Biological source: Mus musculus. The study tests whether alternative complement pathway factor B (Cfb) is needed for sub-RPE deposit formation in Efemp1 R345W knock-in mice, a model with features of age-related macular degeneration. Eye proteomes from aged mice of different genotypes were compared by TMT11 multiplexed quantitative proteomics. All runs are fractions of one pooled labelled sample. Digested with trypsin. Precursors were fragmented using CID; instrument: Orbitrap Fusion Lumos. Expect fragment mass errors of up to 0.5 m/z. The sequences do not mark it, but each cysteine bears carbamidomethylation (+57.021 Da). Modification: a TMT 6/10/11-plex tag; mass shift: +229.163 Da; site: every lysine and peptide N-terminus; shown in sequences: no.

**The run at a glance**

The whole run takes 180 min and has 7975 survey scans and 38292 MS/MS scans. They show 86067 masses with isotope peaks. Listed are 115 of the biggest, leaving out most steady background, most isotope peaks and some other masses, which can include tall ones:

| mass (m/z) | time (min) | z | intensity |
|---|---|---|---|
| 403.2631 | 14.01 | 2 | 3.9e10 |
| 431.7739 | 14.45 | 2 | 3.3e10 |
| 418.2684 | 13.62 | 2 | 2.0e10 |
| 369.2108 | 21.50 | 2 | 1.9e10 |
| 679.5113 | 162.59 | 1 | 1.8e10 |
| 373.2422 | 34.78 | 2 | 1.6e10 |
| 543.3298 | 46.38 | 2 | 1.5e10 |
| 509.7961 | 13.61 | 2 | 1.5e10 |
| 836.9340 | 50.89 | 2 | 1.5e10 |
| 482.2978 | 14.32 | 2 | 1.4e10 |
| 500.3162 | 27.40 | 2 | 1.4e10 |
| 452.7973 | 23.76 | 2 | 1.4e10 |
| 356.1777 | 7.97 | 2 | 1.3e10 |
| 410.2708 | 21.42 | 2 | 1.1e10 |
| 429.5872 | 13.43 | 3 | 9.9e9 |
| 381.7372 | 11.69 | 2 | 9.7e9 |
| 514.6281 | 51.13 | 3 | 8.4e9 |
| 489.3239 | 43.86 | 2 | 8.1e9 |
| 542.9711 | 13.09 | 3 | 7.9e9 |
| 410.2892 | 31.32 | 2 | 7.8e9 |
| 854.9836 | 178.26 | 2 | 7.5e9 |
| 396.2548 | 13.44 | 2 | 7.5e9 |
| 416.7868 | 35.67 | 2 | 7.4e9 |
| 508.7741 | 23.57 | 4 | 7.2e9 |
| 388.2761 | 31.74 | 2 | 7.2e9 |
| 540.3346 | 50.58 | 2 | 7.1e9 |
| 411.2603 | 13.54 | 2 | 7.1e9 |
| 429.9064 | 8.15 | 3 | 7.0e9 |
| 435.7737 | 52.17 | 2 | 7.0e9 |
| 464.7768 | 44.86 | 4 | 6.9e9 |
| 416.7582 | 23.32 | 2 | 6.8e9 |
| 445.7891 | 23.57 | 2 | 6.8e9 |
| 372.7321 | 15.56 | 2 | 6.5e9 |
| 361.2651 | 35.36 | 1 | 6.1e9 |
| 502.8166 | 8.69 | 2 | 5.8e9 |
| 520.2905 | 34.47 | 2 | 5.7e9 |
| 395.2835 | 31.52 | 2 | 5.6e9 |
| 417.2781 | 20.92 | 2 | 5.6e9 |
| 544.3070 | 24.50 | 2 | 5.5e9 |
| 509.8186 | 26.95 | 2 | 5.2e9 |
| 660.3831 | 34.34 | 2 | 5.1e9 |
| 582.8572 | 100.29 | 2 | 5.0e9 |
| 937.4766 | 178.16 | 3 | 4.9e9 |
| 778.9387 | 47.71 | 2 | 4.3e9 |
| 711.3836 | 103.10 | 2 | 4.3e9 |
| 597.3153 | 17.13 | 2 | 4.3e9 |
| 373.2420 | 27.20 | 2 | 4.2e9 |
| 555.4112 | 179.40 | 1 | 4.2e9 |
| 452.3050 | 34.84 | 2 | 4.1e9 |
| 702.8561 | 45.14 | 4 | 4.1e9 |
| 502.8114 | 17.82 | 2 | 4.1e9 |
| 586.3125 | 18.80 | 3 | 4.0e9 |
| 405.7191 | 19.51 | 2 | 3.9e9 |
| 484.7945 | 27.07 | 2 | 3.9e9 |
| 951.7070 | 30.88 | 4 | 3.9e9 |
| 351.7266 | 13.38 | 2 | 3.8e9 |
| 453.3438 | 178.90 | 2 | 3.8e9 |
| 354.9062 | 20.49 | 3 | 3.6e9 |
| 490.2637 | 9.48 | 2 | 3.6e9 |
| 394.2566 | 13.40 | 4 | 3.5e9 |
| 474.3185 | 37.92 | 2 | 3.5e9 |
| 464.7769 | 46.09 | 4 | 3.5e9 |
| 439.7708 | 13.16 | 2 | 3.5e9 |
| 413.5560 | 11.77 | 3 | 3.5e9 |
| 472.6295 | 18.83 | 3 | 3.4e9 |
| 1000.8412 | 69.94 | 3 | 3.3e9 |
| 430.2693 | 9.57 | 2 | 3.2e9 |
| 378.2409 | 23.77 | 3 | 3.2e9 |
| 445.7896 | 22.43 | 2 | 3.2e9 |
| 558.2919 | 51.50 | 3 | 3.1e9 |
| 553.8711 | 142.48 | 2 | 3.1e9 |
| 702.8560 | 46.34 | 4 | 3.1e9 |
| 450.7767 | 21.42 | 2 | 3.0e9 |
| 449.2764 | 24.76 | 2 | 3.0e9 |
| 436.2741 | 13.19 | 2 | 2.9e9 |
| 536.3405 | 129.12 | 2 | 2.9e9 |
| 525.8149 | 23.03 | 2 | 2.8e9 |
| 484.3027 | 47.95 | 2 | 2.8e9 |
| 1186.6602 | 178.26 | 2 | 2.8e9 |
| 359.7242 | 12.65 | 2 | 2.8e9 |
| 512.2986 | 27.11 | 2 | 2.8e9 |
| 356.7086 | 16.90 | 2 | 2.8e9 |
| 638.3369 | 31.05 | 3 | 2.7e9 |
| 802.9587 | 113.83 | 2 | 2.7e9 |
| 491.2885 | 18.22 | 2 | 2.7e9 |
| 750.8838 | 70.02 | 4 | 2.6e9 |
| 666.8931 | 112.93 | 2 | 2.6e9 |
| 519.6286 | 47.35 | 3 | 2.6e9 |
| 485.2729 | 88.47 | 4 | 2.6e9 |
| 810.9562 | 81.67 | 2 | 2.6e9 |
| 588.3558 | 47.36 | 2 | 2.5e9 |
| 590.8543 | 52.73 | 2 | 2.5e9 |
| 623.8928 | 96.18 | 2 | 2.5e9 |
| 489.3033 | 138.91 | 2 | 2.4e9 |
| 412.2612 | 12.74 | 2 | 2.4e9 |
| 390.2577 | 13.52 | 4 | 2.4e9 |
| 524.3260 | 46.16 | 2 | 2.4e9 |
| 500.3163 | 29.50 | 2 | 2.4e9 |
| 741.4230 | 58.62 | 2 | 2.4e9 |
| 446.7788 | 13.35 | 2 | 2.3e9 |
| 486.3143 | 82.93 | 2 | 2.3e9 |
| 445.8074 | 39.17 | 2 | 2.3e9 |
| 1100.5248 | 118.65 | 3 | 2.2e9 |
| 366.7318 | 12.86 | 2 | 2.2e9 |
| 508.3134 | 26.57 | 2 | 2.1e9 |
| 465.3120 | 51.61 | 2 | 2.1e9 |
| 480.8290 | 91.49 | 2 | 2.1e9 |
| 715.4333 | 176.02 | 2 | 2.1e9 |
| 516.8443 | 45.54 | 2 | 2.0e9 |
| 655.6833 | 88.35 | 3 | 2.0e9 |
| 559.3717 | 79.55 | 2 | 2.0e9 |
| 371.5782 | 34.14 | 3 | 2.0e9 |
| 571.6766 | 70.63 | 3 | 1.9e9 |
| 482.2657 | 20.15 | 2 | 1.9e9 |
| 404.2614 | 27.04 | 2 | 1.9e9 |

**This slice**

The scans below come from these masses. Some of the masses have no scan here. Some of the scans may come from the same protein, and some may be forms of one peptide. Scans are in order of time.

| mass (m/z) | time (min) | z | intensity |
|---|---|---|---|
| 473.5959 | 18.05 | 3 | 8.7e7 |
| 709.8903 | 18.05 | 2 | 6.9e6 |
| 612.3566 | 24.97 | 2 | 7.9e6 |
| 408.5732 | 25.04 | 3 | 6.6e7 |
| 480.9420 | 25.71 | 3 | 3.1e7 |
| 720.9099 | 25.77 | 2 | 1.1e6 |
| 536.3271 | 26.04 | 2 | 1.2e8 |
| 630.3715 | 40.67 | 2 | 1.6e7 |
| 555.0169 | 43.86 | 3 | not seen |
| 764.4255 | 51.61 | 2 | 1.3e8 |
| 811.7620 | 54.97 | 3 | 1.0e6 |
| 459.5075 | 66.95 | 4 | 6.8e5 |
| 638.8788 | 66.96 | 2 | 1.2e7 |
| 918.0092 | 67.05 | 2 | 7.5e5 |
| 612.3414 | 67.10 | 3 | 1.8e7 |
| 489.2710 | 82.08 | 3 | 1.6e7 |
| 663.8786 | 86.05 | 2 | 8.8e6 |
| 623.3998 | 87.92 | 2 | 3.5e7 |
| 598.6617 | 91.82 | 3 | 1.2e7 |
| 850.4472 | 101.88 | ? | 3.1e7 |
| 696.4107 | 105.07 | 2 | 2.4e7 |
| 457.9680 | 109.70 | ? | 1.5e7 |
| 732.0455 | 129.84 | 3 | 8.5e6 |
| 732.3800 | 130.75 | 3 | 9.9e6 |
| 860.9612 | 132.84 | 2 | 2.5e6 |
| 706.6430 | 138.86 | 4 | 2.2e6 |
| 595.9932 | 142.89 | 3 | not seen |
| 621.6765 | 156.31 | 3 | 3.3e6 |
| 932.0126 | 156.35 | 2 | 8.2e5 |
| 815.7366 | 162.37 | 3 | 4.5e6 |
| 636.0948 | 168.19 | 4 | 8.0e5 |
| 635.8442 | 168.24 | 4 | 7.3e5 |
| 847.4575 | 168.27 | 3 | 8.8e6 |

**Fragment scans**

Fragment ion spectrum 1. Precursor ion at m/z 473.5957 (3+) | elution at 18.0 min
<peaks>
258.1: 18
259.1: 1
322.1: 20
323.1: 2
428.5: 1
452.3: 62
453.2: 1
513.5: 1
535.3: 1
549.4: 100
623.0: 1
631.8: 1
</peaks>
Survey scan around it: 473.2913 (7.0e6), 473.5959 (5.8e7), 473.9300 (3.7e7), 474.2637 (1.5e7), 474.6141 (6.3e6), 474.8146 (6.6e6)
Matched peaks:
  322.1 y2 +M[+15.9949]R
  258.1 b2++ +RQ
  549.4 b7++
Suggested sequence: RQLQVQDM[+15.9949]R (fairly confident)

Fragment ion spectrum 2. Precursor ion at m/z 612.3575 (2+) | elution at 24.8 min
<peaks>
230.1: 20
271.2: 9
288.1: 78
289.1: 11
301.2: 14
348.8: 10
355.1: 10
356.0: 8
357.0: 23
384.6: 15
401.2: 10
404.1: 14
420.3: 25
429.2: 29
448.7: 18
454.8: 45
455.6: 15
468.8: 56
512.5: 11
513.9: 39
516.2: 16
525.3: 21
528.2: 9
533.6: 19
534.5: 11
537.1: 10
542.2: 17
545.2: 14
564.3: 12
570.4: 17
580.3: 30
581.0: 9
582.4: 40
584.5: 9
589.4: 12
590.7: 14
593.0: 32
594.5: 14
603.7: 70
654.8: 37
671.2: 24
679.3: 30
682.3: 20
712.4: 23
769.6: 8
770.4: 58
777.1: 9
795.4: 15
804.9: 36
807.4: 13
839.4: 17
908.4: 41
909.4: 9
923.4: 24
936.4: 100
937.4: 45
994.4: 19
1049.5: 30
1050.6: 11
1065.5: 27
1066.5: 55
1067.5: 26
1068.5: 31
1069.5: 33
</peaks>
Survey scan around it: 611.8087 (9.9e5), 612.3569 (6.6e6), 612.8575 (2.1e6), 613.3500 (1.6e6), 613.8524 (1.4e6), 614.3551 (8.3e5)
Matched peaks:
  288.1 y2 +LR
  545.2 y4 +QE
  682.3 y5 +H
  795.4 y6 +L
  923.4 y7 +Q
  301.2 b1 +A
  429.2 b2 +Q
  542.2 b3 +L
  679.3 b4 +H
  807.4 b5 +Q
  936.4 b6 +E
  468.8 b6++
  1049.5 b7 +L
  528.2 y4-NH3
  401.2 a2
  525.3 b3-NH3 or b7++
  603.7 precursor-H2O++
  937.4 b6 iso1
  1050.6 b7 iso1
Suggested sequence: AQLHQELR (confident)

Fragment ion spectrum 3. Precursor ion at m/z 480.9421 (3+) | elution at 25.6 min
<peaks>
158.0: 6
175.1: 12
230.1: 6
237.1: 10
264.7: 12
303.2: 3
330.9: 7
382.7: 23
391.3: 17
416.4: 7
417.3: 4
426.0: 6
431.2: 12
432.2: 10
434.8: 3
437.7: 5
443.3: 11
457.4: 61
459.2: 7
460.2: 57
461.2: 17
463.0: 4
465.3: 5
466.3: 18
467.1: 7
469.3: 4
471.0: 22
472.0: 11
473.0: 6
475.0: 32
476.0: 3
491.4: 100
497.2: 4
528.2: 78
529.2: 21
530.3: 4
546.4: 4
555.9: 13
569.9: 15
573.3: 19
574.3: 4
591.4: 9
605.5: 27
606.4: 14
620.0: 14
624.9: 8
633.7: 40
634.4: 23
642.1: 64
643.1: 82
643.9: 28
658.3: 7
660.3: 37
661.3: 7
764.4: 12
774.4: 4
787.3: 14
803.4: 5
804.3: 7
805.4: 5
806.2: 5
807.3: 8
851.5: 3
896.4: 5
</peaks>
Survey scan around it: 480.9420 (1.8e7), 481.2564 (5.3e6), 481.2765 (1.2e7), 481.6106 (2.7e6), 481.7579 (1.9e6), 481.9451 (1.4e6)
Matched peaks:
  175.1 y1 +R
  431.2 y5
  528.2 y6 +P
  264.7 y6++
  391.3 y8++ +PR
  434.8 y9++ +S
  491.4 y10++ +L
  555.9 y11++ +E
  460.2 b2 +TE
  573.3 b3 +L
  660.3 b4 +S
  457.4 b6++ +PR
  569.9 b9++ +PGA
  605.5 b10++ +A
  633.7 b11++ +G
  764.4 y8-NH3
  896.4 b6-NH3
  475.0 precursor-H2O+++
  461.2 b2 iso1
  529.2 y6 iso1
  574.3 b3 iso1
  661.3 b4 iso1
Suggested sequence: TELSPRPGAAGR (confident)

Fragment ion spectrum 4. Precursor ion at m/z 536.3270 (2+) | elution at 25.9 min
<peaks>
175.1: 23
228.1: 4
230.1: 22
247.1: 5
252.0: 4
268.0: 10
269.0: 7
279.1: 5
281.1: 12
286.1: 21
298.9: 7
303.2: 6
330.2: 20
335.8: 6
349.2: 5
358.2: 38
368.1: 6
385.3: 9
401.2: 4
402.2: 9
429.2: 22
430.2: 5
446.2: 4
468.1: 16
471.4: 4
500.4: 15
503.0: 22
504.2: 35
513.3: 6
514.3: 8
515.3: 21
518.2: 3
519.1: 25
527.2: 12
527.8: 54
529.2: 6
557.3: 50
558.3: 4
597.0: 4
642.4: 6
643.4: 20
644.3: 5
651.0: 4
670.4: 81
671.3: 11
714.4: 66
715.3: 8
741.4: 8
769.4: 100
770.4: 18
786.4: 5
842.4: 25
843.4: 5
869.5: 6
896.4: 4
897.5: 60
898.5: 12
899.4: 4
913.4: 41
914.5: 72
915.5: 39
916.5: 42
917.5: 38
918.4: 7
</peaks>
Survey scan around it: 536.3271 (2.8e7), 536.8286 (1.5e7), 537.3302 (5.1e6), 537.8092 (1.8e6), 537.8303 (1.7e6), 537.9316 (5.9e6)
Matched peaks:
  175.1 y1 +R
  303.2 y2 +Q
  402.2 y3 +V
  515.3 y4 +L
  643.4 y5 +Q
  714.4 y6 +A
  358.2 b1 +Q
  429.2 b2 +A
  557.3 b3 +Q
  670.4 b4 +L
  769.4 b5 +V
  897.5 b6 +Q
  286.1 y2-NH3
  385.3 y3-NH3
  330.2 a1
  401.2 a2
  529.2 a3
  642.4 a4
  741.4 a5
  869.5 a6
  527.2 precursor-H2O++
  430.2 b2 iso1
  558.3 b3 iso1
  644.3 y5 iso1
  671.3 b4 iso1
  715.3 y6 iso1
  770.4 b5 iso1
  898.5 b6 iso1
Suggested sequence: QAQLVQR (confident)

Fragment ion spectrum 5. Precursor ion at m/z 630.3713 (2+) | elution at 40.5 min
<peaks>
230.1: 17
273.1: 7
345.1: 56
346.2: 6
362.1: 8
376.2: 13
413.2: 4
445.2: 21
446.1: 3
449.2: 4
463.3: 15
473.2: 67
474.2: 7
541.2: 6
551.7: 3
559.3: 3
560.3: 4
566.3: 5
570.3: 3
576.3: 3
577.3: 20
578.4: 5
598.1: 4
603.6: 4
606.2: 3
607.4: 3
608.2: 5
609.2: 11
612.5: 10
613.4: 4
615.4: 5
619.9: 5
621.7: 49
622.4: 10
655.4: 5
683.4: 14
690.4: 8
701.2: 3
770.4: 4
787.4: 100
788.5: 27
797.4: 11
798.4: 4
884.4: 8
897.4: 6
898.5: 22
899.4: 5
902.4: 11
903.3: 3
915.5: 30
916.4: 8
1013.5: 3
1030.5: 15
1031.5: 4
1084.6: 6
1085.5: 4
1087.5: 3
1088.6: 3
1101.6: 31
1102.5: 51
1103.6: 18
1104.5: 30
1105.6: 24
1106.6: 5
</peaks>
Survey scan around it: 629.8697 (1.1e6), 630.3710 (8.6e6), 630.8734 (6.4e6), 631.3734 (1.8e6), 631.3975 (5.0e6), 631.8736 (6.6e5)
Matched peaks:
  376.2 y1 +K
  463.3 y2 +S
  577.3 y3 +N
  690.4 y4 +L
  787.4 y5 +P
  915.5 y6 +Q
  345.1 b1 +D
  473.2 b2 +Q
  570.3 b3 +P
  683.4 b4 +L
  797.4 b5 +N
  884.4 b6 +S
  559.3 y3-H2O
  560.3 y3-NH3
  770.4 y5-NH3
  897.4 y6-H2O
  898.5 y6-NH3
  445.2 a2
  655.4 a4
  621.7 precursor-H2O++
  622.4 precursor-NH3++
  474.2 b2 iso1
  578.4 y3 iso1
  788.5 y5 iso1
  798.4 b5 iso1
  899.4 y6-NH3 iso1
  916.4 y6 iso1
Suggested sequence: DQPLNSK (confident)

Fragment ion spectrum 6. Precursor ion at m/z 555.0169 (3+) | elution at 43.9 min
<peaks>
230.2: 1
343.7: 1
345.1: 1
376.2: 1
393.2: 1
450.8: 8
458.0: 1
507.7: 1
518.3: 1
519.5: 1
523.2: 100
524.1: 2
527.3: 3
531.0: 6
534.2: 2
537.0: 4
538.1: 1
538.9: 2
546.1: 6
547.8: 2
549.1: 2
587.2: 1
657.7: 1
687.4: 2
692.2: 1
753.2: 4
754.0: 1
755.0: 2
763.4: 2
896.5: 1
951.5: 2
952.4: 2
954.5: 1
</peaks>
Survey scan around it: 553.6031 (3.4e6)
Matched peaks:
  763.4 y5
  450.8 b4++
Suggested sequence: KVVDNTTAK (leaning)

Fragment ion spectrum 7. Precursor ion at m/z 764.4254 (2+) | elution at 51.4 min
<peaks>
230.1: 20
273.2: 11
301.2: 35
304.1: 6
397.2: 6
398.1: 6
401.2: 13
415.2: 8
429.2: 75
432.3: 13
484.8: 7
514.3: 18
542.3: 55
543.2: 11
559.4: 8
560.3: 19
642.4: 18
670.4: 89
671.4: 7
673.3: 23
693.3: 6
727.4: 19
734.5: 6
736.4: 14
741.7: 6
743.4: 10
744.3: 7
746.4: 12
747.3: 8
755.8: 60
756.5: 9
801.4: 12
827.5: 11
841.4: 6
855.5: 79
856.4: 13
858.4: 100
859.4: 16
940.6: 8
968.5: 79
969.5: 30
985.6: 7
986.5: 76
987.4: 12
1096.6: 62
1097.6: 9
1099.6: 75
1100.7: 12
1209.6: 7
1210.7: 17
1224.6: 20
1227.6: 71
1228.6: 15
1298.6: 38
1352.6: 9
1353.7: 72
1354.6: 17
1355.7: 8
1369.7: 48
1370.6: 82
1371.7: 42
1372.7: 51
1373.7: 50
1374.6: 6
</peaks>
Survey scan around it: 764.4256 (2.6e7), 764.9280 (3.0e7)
Matched peaks:
  304.1 y2 +ER
  432.3 y3 +Q
  560.3 y4 +Q
  673.3 y5 +L
  801.4 y6 +Q
  858.4 y7 +G
  986.5 y8 +Q
  1099.6 y9 +L
  1227.6 y10 +Q
  301.2 b1 +A
  429.2 b2 +Q
  542.3 b3 +L
  670.4 b4 +Q
  727.4 b5 +G
  855.5 b6 +Q
  968.5 b7 +L
  1096.6 b8 +Q
  1224.6 b9 +Q
  1353.7 b10 +E
  415.2 y3-NH3
  841.4 y7-NH3
  1209.6 y10-H2O
  1210.7 y10-NH3
  273.2 a1
  401.2 a2
  514.3 a3
  642.4 a4
  827.5 a6
  940.6 a7
  755.8 precursor-H2O++
  671.4 b4 iso1
  856.4 b6 iso1
  859.4 y7 iso1
  969.5 b7 iso1
  987.4 y8 iso1
  1097.6 b8 iso1
  1100.7 y9 iso1
  1228.6 y10 iso1
  1354.6 b10 iso1
Suggested sequence: AQLQGQLQQER (confident)

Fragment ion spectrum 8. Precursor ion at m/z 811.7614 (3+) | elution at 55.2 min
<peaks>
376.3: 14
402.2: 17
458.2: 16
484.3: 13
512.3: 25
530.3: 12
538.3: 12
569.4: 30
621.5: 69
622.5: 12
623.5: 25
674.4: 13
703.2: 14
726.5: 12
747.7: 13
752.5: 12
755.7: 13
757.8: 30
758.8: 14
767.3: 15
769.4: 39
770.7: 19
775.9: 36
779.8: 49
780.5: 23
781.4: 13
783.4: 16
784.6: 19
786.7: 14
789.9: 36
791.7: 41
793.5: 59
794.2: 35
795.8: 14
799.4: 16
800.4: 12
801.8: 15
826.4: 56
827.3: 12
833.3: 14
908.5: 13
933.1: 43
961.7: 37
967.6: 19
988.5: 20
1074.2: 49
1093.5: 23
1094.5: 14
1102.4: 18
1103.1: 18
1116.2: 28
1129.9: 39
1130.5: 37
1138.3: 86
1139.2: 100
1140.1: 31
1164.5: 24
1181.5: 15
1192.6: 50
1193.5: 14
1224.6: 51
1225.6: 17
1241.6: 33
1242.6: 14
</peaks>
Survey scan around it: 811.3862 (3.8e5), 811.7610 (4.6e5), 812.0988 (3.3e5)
Matched peaks:
  458.2 y4
  1241.6 y12
  621.5 y12++
  933.1 y19++
  961.7 y20++ +G
  1074.2 y22++ +PQ
  512.3 b3 +GPQ
  569.4 b4 +G
  769.4 b6 +P[+15.9949]S
  826.4 b7 +G
  1093.5 b10 +PP[+15.9949]G
  1192.6 b11 +V
  988.5 b19++
  1129.9 b22++ +P[+15.9949]GL
  484.3 a3
  827.3 b7 iso1
  1094.5 b10 iso1
  1193.5 b11 iso1
  1242.6 y12 iso1
Suggested sequence: GPQGP[+15.9949]SGPP[+15.9949]GVP[+15.9949]GSP[+15.9949]GLSRP[+15.9949]GLR (doubtful)

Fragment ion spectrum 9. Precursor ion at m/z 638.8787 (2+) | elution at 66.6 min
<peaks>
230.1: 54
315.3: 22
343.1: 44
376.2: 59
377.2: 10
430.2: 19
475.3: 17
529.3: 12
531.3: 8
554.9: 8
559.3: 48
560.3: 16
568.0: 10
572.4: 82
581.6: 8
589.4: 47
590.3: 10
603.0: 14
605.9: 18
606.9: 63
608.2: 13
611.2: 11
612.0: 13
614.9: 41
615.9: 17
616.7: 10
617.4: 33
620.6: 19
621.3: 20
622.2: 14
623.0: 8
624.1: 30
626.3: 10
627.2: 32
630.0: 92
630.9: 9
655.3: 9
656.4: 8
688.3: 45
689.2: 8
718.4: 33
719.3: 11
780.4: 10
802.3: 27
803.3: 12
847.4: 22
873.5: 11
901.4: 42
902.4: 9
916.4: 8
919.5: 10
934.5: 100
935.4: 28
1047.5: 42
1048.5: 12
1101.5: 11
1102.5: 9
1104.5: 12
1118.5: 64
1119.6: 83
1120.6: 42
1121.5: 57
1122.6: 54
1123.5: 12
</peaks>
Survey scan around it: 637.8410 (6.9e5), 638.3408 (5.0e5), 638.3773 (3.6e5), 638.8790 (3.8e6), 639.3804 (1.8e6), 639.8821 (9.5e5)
Matched peaks:
  376.2 y1 +K
  475.3 y2 +V
  589.4 y3 +N
  718.4 y4 +E
  847.4 y5 +E
  934.5 y6 +S
  343.1 b1 +L
  430.2 b2 +S
  559.3 b3 +E
  688.3 b4 +E
  802.3 b5 +N
  901.4 b6 +V
  315.3 a1
  531.3 a3
  873.5 a6
  630.0 precursor-H2O++
  377.2 y1 iso1
  560.3 b3 iso1
  590.3 y3 iso1
  689.2 b4 iso1
  719.3 y4 iso1
  803.3 b5 iso1
  902.4 b6 iso1
  935.4 y6 iso1
Suggested sequence: LSEENVK (confident)

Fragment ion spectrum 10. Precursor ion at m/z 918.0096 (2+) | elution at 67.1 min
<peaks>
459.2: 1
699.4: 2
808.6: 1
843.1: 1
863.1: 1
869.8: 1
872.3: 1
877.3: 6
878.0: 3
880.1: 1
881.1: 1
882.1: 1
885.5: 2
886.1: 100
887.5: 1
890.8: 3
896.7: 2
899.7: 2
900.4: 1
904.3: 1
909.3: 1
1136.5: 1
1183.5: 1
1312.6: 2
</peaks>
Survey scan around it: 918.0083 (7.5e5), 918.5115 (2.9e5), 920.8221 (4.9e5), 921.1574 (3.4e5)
Matched peaks:
  1312.6 b9
Suggested sequence: RALEQQVEEM[+15.9949]K (fairly confident)

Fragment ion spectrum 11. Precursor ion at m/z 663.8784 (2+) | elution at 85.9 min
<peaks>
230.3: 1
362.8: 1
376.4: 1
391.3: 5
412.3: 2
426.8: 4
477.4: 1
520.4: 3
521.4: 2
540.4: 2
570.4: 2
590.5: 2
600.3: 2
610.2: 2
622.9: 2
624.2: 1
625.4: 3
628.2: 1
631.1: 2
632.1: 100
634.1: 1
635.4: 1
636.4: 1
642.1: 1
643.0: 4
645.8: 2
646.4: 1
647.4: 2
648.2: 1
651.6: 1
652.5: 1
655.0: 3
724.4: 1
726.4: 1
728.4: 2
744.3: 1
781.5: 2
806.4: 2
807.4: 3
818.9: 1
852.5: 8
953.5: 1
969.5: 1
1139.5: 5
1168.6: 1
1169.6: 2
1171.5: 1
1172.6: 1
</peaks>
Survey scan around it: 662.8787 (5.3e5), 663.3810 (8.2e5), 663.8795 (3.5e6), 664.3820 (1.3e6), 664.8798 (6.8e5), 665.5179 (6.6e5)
Matched peaks:
  655.0 precursor-H2O++
Suggested sequence: GAMTM[+15.9949]LTK (tentative); or GAM[+15.9949]TMLTK (doubtful)

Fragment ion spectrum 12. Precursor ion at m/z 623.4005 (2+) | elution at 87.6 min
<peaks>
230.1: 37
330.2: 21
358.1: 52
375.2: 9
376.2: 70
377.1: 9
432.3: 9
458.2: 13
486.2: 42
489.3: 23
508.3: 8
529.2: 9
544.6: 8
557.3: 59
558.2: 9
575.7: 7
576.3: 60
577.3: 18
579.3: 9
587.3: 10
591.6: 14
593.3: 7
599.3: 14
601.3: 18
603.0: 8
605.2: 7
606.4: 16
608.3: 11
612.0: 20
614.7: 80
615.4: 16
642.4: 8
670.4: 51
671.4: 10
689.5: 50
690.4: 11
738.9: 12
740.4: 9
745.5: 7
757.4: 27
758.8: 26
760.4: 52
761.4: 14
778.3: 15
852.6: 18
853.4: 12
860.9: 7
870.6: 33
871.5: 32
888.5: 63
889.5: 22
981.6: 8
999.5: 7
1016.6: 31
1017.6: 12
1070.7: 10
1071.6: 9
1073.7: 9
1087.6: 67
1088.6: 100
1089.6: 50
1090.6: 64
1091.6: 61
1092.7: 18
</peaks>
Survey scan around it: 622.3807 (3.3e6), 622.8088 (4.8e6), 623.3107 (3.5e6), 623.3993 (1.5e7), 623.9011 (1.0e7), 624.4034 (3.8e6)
Matched peaks:
  376.2 y1 +K
  489.3 y2 +L
  576.3 y3 +S
  689.5 y4 +L
  760.4 y5 +A
  888.5 y6 +Q
  358.1 b1 +Q
  486.2 b2 +Q
  557.3 b3 +A
  670.4 b4 +L
  757.4 b5 +S
  870.6 b6 +L
  740.4 b5-NH3
  852.6 b6-H2O
  330.2 a1
  458.2 a2
  642.4 a4
  614.7 precursor-H2O++
  377.1 y1 iso1
  558.2 b3 iso1
  577.3 y3 iso1
  690.4 y4 iso1
  761.4 y5 iso1
  889.5 y6 iso1
Suggested sequence: QQALSLK (confident)

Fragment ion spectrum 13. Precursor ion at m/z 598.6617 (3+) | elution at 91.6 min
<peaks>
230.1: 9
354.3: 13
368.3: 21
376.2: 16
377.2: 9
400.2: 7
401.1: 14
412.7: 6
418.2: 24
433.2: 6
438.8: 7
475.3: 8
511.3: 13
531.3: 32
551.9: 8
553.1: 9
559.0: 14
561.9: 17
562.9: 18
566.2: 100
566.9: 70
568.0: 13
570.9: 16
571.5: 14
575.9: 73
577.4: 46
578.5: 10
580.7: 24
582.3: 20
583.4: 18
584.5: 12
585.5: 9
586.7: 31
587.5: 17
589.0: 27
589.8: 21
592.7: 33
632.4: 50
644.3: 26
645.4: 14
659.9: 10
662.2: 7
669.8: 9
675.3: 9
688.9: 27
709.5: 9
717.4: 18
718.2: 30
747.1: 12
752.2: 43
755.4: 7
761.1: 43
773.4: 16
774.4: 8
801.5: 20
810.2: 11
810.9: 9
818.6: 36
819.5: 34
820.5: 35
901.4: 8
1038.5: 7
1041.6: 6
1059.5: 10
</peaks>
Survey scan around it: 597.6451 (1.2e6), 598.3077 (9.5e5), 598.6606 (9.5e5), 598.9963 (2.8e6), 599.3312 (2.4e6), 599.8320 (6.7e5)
Matched peaks:
  418.2 y4
  531.3 y5 +L
  644.3 y6 +L
  773.4 y7 +E
  901.4 y8 +Q
  1059.5 y10 +AS
  368.3 b4++
  511.3 b7++ +ASQ
  575.9 b8++ +E
  632.4 b9++ +L
  688.9 b10++ +L
  761.1 b12++ +GS
  810.9 b13++ +V
  400.2 y4-H2O
  401.1 y4-NH3
  755.4 y7-H2O
  1041.6 y10-H2O
  566.9 b8-H2O++
  801.5 b13-H2O++
  717.4 b11++ or b4-H2O
  592.7 precursor-H2O+++
  645.4 y6 iso1
  774.4 y7 iso1
Suggested sequence: GRYEASQELLGSVR (confident)

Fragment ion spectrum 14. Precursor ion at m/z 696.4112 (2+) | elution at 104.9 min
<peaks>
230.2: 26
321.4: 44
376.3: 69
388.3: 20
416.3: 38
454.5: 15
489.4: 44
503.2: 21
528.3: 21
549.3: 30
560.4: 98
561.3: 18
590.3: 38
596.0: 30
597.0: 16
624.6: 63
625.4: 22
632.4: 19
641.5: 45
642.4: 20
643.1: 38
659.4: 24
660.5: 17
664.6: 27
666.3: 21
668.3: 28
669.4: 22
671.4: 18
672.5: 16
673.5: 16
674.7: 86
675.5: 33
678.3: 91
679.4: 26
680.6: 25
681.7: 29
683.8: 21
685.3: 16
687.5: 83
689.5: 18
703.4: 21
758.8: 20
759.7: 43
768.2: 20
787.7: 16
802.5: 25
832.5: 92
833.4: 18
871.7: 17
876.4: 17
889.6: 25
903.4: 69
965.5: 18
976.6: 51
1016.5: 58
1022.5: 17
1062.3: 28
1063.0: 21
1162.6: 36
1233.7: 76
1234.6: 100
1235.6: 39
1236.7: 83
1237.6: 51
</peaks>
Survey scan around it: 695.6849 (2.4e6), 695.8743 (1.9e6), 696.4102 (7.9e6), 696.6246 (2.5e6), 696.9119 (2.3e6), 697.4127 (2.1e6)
Matched peaks:
  376.3 y1 +K
  489.4 y2 +L
  560.4 y3 +A
  689.5 y4 +E
  802.5 y5 +L
  889.6 y6 +S
  976.6 y7 +S
  416.3 b2 +GE
  503.2 b3 +S
  590.3 b4 +S
  703.4 b5 +L
  832.5 b6 +E
  903.4 b7 +A
  1016.5 b8 +L
  671.4 y4-H2O
  685.3 b5-H2O
  388.3 a2
  687.5 precursor-H2O++
  561.3 y3 iso1
  833.4 b6 iso1
Suggested sequence: GESSLEALK (confident)

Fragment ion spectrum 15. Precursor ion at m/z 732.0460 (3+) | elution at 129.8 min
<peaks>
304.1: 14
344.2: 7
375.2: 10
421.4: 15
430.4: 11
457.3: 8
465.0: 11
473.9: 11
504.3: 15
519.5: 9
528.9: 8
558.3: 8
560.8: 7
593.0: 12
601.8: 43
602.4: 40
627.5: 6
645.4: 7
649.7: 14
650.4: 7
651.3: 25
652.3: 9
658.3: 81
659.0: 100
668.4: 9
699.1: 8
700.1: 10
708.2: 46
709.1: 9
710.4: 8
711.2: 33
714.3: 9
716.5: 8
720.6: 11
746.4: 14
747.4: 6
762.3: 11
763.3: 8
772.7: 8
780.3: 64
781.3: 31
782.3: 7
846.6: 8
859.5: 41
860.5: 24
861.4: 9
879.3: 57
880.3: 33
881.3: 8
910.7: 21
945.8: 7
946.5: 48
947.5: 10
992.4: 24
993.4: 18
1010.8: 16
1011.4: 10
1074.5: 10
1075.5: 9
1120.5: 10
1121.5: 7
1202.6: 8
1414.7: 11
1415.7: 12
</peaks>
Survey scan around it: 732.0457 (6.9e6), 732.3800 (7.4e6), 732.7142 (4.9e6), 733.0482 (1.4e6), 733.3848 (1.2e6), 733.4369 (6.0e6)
Matched peaks:
  304.1 y2 +ER
  375.2 y3 +A
  504.3 y4 +E
  651.3 y5 +M[+15.9949]
  780.3 y6 +E
  879.3 y7 +V
  992.4 y8 +L
  1120.5 y9 +Q
  560.8 y9++
  668.4 y11++ +SQ
  457.3 b2 +VQ
  558.3 b3 +T
  645.4 b4 +S
  746.4 b5 +T
  859.5 b6 +L
  430.4 b6++
  946.5 b7 +S
  473.9 b7++
  1074.5 b8 +Q
  1202.6 b9 +Q
  601.8 b9++
  658.3 b10++ +L
  1414.7 b11 +V
  708.2 b11++
  772.7 b12++ +E
  910.7 b14++ +M[+15.9949]E
  1010.8 b16++ +AE
  762.3 y6-H2O
  528.9 b8-H2O++
  593.0 b9-H2O++
  699.1 b11-H2O++
  652.3 y5 iso1
  747.4 b5 iso1
  781.3 y6 iso1
  860.5 b6 iso1
  880.3 y7 iso1
  947.5 b7 iso1
  993.4 y8 iso1
  1075.5 b8 iso1
  1121.5 y9 iso1
  1415.7 b11 iso1
Suggested sequence: VQTSTLSQQLVEM[+15.9949]EAER (confident)

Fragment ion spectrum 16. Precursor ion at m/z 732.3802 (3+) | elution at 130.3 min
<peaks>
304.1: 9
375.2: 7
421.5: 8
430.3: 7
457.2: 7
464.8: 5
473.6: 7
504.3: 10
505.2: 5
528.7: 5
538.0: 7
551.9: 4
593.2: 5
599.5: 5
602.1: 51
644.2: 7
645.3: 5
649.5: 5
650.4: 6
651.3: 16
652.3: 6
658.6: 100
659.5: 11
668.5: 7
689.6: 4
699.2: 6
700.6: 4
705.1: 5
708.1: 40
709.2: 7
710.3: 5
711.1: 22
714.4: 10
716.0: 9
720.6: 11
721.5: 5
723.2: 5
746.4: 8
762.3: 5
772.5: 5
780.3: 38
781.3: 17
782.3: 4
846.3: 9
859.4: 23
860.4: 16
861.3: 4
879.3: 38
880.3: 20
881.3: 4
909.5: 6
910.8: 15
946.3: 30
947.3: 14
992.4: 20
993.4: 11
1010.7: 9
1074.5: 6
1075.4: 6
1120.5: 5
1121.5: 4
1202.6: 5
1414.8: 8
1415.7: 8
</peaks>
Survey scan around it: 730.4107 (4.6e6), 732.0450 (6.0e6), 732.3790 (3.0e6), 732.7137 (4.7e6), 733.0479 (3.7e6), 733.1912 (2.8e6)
Matched peaks:
  304.1 y2 +ER
  375.2 y3 +A
  504.3 y4 +E
  651.3 y5 +M[+15.9949]
  780.3 y6 +E
  879.3 y7 +V
  992.4 y8 +L
  1120.5 y9 +Q
  457.2 b2 +VQ
  746.4 b5 +TST
  859.4 b6 +L
  1074.5 b8 +SQ
  1202.6 b9 +Q
  602.1 b9++
  658.6 b10++ +L
  1414.8 b11 +V
  708.1 b11++
  772.5 b12++ +E
  846.3 b13++ +M[+15.9949]
  910.8 b14++ +E
  946.3 b15++ +A
  1010.7 b16++ +E
  762.3 y6-H2O
  551.9 y9-H2O++
  716.0 y12-H2O++
  649.5 b10-H2O++
  652.3 y5 iso1
  781.3 y6 iso1
  860.4 b6 iso1
  880.3 y7 iso1
  993.4 y8 iso1
  1121.5 y9 iso1
  1415.7 b11 iso1
Suggested sequence: VQTSTLSQQLVEM[+15.9949]EAER at M+1 (confident)

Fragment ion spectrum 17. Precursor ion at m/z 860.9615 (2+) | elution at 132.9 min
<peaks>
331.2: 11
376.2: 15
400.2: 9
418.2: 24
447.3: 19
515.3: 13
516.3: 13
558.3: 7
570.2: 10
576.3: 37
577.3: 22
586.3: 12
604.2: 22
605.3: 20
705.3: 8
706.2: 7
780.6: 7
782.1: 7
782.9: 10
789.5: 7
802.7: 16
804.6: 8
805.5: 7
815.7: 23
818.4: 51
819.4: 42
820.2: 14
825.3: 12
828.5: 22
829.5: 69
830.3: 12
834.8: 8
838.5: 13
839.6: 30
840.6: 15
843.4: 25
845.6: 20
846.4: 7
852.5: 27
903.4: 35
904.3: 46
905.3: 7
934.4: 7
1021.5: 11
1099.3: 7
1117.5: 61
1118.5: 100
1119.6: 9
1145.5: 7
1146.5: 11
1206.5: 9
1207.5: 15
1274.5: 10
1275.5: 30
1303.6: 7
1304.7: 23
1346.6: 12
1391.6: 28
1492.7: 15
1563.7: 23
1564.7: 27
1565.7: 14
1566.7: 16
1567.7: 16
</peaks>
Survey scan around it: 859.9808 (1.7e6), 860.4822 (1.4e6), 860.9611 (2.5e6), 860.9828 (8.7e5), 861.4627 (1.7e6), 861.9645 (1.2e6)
Matched peaks:
  376.2 y1 +K
  447.3 y2 +A
  576.3 y3 +E
  705.3 y4 +E
  818.4 y5 +L
  1117.5 y8 +PSD
  1303.6 y9 +W
  331.2 b1 +T
  418.2 b2 +S
  604.2 b3 +W
  903.4 b6 +PSD
  1145.5 b8 +LE
  1274.5 b9 +E
  558.3 y3-H2O
  400.2 b2-H2O
  586.3 b3-H2O
Suggested sequence: TSWPSDLEEAK (confident)

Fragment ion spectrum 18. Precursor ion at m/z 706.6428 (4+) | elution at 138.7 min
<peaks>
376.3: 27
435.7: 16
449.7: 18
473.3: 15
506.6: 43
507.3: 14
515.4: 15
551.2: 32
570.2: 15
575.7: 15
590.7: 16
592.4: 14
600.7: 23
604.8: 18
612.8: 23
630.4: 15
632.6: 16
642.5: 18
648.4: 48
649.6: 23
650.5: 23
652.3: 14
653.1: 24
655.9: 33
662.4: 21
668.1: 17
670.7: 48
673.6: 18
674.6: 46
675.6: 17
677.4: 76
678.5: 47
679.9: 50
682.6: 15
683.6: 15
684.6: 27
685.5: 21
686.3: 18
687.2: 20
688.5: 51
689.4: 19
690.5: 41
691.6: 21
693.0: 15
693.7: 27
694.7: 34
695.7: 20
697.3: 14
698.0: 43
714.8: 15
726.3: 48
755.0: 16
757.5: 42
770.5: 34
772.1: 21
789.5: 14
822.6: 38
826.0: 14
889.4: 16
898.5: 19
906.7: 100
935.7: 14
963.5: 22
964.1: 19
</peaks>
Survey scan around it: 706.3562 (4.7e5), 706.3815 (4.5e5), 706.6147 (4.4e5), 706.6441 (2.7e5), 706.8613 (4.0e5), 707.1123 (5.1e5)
Matched peaks:
  376.3 y1 +K
  789.5 y5
  650.5 y10++
  772.1 y12++ +NE
  822.6 y13++ +T
  906.7 y15++ +PA
  963.5 y16++ +N
  688.5 y17+++ +H
  726.3 y18+++ +I
  648.4 b3 +W[+3.9949]ID
  898.5 b5 +IH
  449.7 b5++
  649.6 b3 iso1
Suggested sequence: W[+3.9949]IDIHNPATNEVVGRVPQSTK (fairly confident)

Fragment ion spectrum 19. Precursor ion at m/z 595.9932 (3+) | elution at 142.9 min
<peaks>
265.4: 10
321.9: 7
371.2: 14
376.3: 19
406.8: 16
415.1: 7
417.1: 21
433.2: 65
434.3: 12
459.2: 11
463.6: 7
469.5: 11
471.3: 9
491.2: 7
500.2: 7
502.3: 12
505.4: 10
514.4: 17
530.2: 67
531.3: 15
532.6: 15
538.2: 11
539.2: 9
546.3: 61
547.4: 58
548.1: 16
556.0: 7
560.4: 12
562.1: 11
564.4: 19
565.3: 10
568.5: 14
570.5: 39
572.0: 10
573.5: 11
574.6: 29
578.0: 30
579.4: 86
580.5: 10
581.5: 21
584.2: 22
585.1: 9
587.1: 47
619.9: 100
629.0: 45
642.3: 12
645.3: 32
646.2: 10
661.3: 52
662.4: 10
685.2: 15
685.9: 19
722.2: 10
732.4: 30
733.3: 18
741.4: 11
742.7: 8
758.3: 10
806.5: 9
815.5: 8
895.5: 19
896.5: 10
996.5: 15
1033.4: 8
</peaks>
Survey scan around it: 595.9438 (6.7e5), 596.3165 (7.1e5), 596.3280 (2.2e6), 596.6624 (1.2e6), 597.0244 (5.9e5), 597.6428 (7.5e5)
Matched peaks:
  417.1 y3 +QNR
  530.2 y4 +L
  722.2 y13++
  642.3 b4
  321.9 b4++
  741.4 b5 +V
  471.3 b7++ +AE
  579.4 b9++ +DT
  629.0 b10++ +V
  806.5 b13++ +LQN
  570.5 b9-H2O++
  619.9 b10-H2O++
  415.1 a2
  514.4 b3 or y9-H2O++
  531.3 y4 iso1
Suggested sequence: NVAQVAEDTVLQNR (fairly confident)

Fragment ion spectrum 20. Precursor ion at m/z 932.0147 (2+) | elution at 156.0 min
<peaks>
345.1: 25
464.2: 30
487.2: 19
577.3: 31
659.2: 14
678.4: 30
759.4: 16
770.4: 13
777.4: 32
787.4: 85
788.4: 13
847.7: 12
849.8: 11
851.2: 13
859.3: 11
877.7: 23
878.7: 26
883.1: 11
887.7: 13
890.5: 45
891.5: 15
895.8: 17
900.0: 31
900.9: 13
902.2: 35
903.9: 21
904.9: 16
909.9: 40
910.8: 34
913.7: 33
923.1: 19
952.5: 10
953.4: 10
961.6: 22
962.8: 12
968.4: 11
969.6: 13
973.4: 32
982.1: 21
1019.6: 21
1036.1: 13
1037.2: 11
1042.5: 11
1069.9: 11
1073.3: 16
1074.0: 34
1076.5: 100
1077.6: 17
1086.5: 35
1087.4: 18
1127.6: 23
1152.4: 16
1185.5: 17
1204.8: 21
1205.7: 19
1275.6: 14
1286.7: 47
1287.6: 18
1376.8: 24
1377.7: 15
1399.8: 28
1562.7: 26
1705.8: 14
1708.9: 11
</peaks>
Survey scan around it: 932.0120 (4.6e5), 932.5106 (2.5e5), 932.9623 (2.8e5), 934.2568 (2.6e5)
Matched peaks:
  487.2 y4
  659.2 y6 +AT
  787.4 y7 +Q
  902.2 y8 +D
  973.4 y9 +A
  1086.5 y10 +L
  1185.5 y11 +V
  1286.7 y12 +T
  1399.8 y13 +L
  1562.7 y14 +Y
  464.2 b2 +AY
  577.3 b3 +L
  678.4 b4 +T
  777.4 b5 +V
  890.5 b6 +L
  961.6 b7 +A
  1076.5 b8 +D
  1275.6 b10 +QA
  1376.8 b11 +T
  770.4 y7-NH3
  759.4 b5-H2O
  923.1 precursor-H2O++
  788.4 y7 iso1
  891.5 b6 iso1
  962.8 b7 iso1
  1077.6 b8 iso1
  1087.4 y10 iso1
  1287.6 y12 iso1
  1377.7 b11 iso1
Suggested sequence: AYLTVLADQATPTNR (confident)

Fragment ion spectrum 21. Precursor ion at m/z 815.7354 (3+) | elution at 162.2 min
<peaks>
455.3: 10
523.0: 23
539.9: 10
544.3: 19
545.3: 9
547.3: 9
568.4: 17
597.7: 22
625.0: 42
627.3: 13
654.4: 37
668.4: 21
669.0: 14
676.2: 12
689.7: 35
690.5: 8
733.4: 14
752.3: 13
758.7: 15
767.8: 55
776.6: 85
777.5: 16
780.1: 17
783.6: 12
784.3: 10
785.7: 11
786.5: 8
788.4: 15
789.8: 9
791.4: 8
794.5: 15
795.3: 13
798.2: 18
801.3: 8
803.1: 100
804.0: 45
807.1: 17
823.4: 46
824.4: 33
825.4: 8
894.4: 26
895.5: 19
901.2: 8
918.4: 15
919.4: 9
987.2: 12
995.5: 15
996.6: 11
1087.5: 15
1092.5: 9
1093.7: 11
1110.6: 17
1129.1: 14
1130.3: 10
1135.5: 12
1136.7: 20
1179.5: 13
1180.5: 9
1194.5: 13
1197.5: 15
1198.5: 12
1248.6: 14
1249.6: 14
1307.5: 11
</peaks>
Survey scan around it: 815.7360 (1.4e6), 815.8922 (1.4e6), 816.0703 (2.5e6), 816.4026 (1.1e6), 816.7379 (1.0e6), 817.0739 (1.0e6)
Matched peaks:
  455.3 y4
  627.3 y6 +TA
  823.4 y8 +PV
  894.4 y9 +A
  995.5 y10 +T
  1110.6 y11 +D
  1197.5 y12 +S
  547.3 b3 +VFA
  918.4 b6 +ENQ
  1135.5 b8 +CG
  1248.6 b9 +L
  625.0 b9++
  668.4 b10++ +S
  776.6 b12++ +DT
  803.1 b13-H2O++
  901.2 b15-H2O++
  1136.7 b20-H2O++
  895.5 y9 iso1
  919.4 b6 iso1
  996.6 y10 iso1
  1198.5 y12 iso1
  1249.6 b9 iso1
Suggested sequence: VFAENQCGLSDTAPVTADLAH (fairly confident)

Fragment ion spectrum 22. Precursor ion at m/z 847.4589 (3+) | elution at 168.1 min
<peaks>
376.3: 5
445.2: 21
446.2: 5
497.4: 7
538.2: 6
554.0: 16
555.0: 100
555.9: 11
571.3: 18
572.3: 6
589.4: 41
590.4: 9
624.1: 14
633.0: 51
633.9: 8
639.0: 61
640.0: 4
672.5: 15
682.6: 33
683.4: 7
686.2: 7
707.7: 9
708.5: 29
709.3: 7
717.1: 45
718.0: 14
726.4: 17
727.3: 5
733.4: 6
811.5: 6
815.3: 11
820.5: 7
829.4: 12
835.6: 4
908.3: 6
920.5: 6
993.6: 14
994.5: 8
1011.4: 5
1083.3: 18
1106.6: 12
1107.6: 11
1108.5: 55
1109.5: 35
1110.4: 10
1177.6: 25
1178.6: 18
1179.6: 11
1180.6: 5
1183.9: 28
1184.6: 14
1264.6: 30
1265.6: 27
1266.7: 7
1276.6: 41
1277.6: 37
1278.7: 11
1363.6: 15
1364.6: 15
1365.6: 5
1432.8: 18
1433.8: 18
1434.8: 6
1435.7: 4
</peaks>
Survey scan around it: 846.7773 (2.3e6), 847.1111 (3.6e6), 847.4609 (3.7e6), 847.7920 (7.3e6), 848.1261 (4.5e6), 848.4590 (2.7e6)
Matched peaks:
  571.3 y5
  686.2 y6 +D
  1011.4 y9 +PDL
  1108.5 y10 +P
  555.0 y10++
  1276.6 y12 +PA
  639.0 y12++
  1363.6 y13 +S
  682.6 y13++
  445.2 b2 +SQ
  726.4 b5 +PPS
  993.6 b8 +PGL
  1106.6 b9 +I
  1177.6 b10 +A
  1264.6 b11 +S
  633.0 b11++
  1432.8 b13 +PA
  717.1 b13++
  1183.9 b22++
  624.1 b11-H2O++
  672.5 b12-H2O++
  446.2 b2 iso1
  572.3 y5 iso1
  727.3 b5 iso1
  1107.6 b9 iso1
  1109.5 y10 iso1
  1178.6 b10 iso1
  1265.6 b11 iso1
  1277.6 y12 iso1
  1364.6 y13 iso1
  1433.8 b13 iso1
Suggested sequence: SQPPSPGLIASPAPPDLDPEAVR (confident)

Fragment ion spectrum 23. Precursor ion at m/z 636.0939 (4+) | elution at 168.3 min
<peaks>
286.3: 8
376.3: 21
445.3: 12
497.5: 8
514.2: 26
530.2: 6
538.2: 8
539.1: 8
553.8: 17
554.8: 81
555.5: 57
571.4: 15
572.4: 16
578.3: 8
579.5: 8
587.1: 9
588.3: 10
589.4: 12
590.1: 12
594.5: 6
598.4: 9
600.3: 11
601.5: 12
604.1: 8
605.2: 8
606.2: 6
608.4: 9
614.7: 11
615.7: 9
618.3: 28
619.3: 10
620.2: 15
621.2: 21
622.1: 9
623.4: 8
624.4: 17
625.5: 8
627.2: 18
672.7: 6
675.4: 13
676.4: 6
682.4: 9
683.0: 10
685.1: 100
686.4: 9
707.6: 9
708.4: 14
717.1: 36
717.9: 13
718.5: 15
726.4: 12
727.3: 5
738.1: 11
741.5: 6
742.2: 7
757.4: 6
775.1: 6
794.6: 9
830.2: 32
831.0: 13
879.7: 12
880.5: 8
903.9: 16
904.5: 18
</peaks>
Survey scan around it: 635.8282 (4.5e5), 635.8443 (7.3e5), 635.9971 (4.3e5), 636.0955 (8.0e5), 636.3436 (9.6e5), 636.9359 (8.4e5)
Matched peaks:
  571.4 y5
  286.3 y5++
  686.4 y6 +D
  554.8 y10++
  682.4 y13++ +SPA
  445.3 b2 +SQ
  726.4 b5 +PPS
  717.1 b13++
  727.3 b5 iso1
Suggested sequence: SQPPSPGLIASPAPPDLDPEAVR at M+1 (fairly confident)

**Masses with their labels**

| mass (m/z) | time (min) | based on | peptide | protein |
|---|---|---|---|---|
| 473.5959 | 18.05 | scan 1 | RQLQVQDM[+15.9949]R | Crocc |
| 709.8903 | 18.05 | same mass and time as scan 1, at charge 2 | RQLQVQDM[+15.9949]R | Crocc |
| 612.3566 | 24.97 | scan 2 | AQLHQELR | Crocc |
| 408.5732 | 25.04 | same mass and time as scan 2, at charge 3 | AQLHQELR | Crocc |
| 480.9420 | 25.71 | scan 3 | TELSPRPGAAGR | Eif2b4 |
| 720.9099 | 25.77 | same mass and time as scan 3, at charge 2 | TELSPRPGAAGR | Eif2b4 |
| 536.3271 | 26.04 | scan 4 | QAQLVQR | Crocc |
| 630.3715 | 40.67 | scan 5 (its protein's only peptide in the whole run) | DQPLNSK | Mlph (rests on one peptide) |
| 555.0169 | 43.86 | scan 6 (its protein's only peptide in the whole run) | KVVDNTTAK (uncertain) | Rab1b, if the peptide is right (rests on one peptide) |
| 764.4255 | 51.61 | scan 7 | AQLQGQLQQER | Crocc |
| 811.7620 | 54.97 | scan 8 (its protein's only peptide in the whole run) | GPQGP[+15.9949]SGPP[+15.9949]GVP[+15.9949]GSP[+15.9949]GLSRP[+15.9949]GLR (only a guess) | Col4a3, if the peptide is right (rests on one peptide) |
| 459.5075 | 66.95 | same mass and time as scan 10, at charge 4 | RALEQQVEEM[+15.9949]K | Myh9 |
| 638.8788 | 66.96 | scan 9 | LSEENVK | Mia3 |
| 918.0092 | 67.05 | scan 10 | RALEQQVEEM[+15.9949]K | Myh9 |
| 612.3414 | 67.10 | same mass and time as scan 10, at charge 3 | RALEQQVEEM[+15.9949]K | Myh9 |
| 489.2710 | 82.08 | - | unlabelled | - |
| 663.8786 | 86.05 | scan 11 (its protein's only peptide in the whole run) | GAMTM[+15.9949]LTK (site uncertain) | Cbr2 (rests on one peptide) |
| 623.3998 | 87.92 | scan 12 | QQALSLK | Crocc (or a close relative) |
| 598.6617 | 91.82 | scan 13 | GRYEASQELLGSVR | Crocc |
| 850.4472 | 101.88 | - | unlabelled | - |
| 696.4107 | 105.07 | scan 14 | GESSLEALK | Crocc |
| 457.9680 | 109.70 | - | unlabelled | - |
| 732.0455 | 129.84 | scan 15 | VQTSTLSQQLVEM[+15.9949]EAER | Crocc |
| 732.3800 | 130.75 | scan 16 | VQTSTLSQQLVEM[+15.9949]EAER at M+1 | Crocc |
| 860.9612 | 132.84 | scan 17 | TSWPSDLEEAK | Xpo5 |
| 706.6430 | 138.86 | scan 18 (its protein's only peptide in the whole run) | W[+3.9949]IDIHNPATNEVVGRVPQSTK | Aldh6a1 (rests on one peptide) |
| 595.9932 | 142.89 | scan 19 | NVAQVAEDTVLQNR | Tln2 |
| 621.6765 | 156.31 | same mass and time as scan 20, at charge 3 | AYLTVLADQATPTNR | Nfasc |
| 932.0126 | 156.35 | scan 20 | AYLTVLADQATPTNR | Nfasc |
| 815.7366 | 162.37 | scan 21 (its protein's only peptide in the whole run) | VFAENQCGLSDTAPVTADLAH | Mybphl (rests on one peptide) |
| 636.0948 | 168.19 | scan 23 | SQPPSPGLIASPAPPDLDPEAVR at M+1 | Crocc |
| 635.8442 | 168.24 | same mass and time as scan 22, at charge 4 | SQPPSPGLIASPAPPDLDPEAVR | Crocc |
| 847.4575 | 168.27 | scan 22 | SQPPSPGLIASPAPPDLDPEAVR | Crocc |

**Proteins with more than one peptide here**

- Scans 1, 2, 4, 7, 12, 13, 14, 15, 16, 22 and 23: 9 peptides of Rootletin (Crocc, Q8CJ40). These scans cover residues 171-177, 532-554, 1015-1025, 1062-1068, 1335-1343, 1479-1501, 1523-1539 and 1987-1994 of its 2009 residues. 1 of the peptides could also come from a close relative.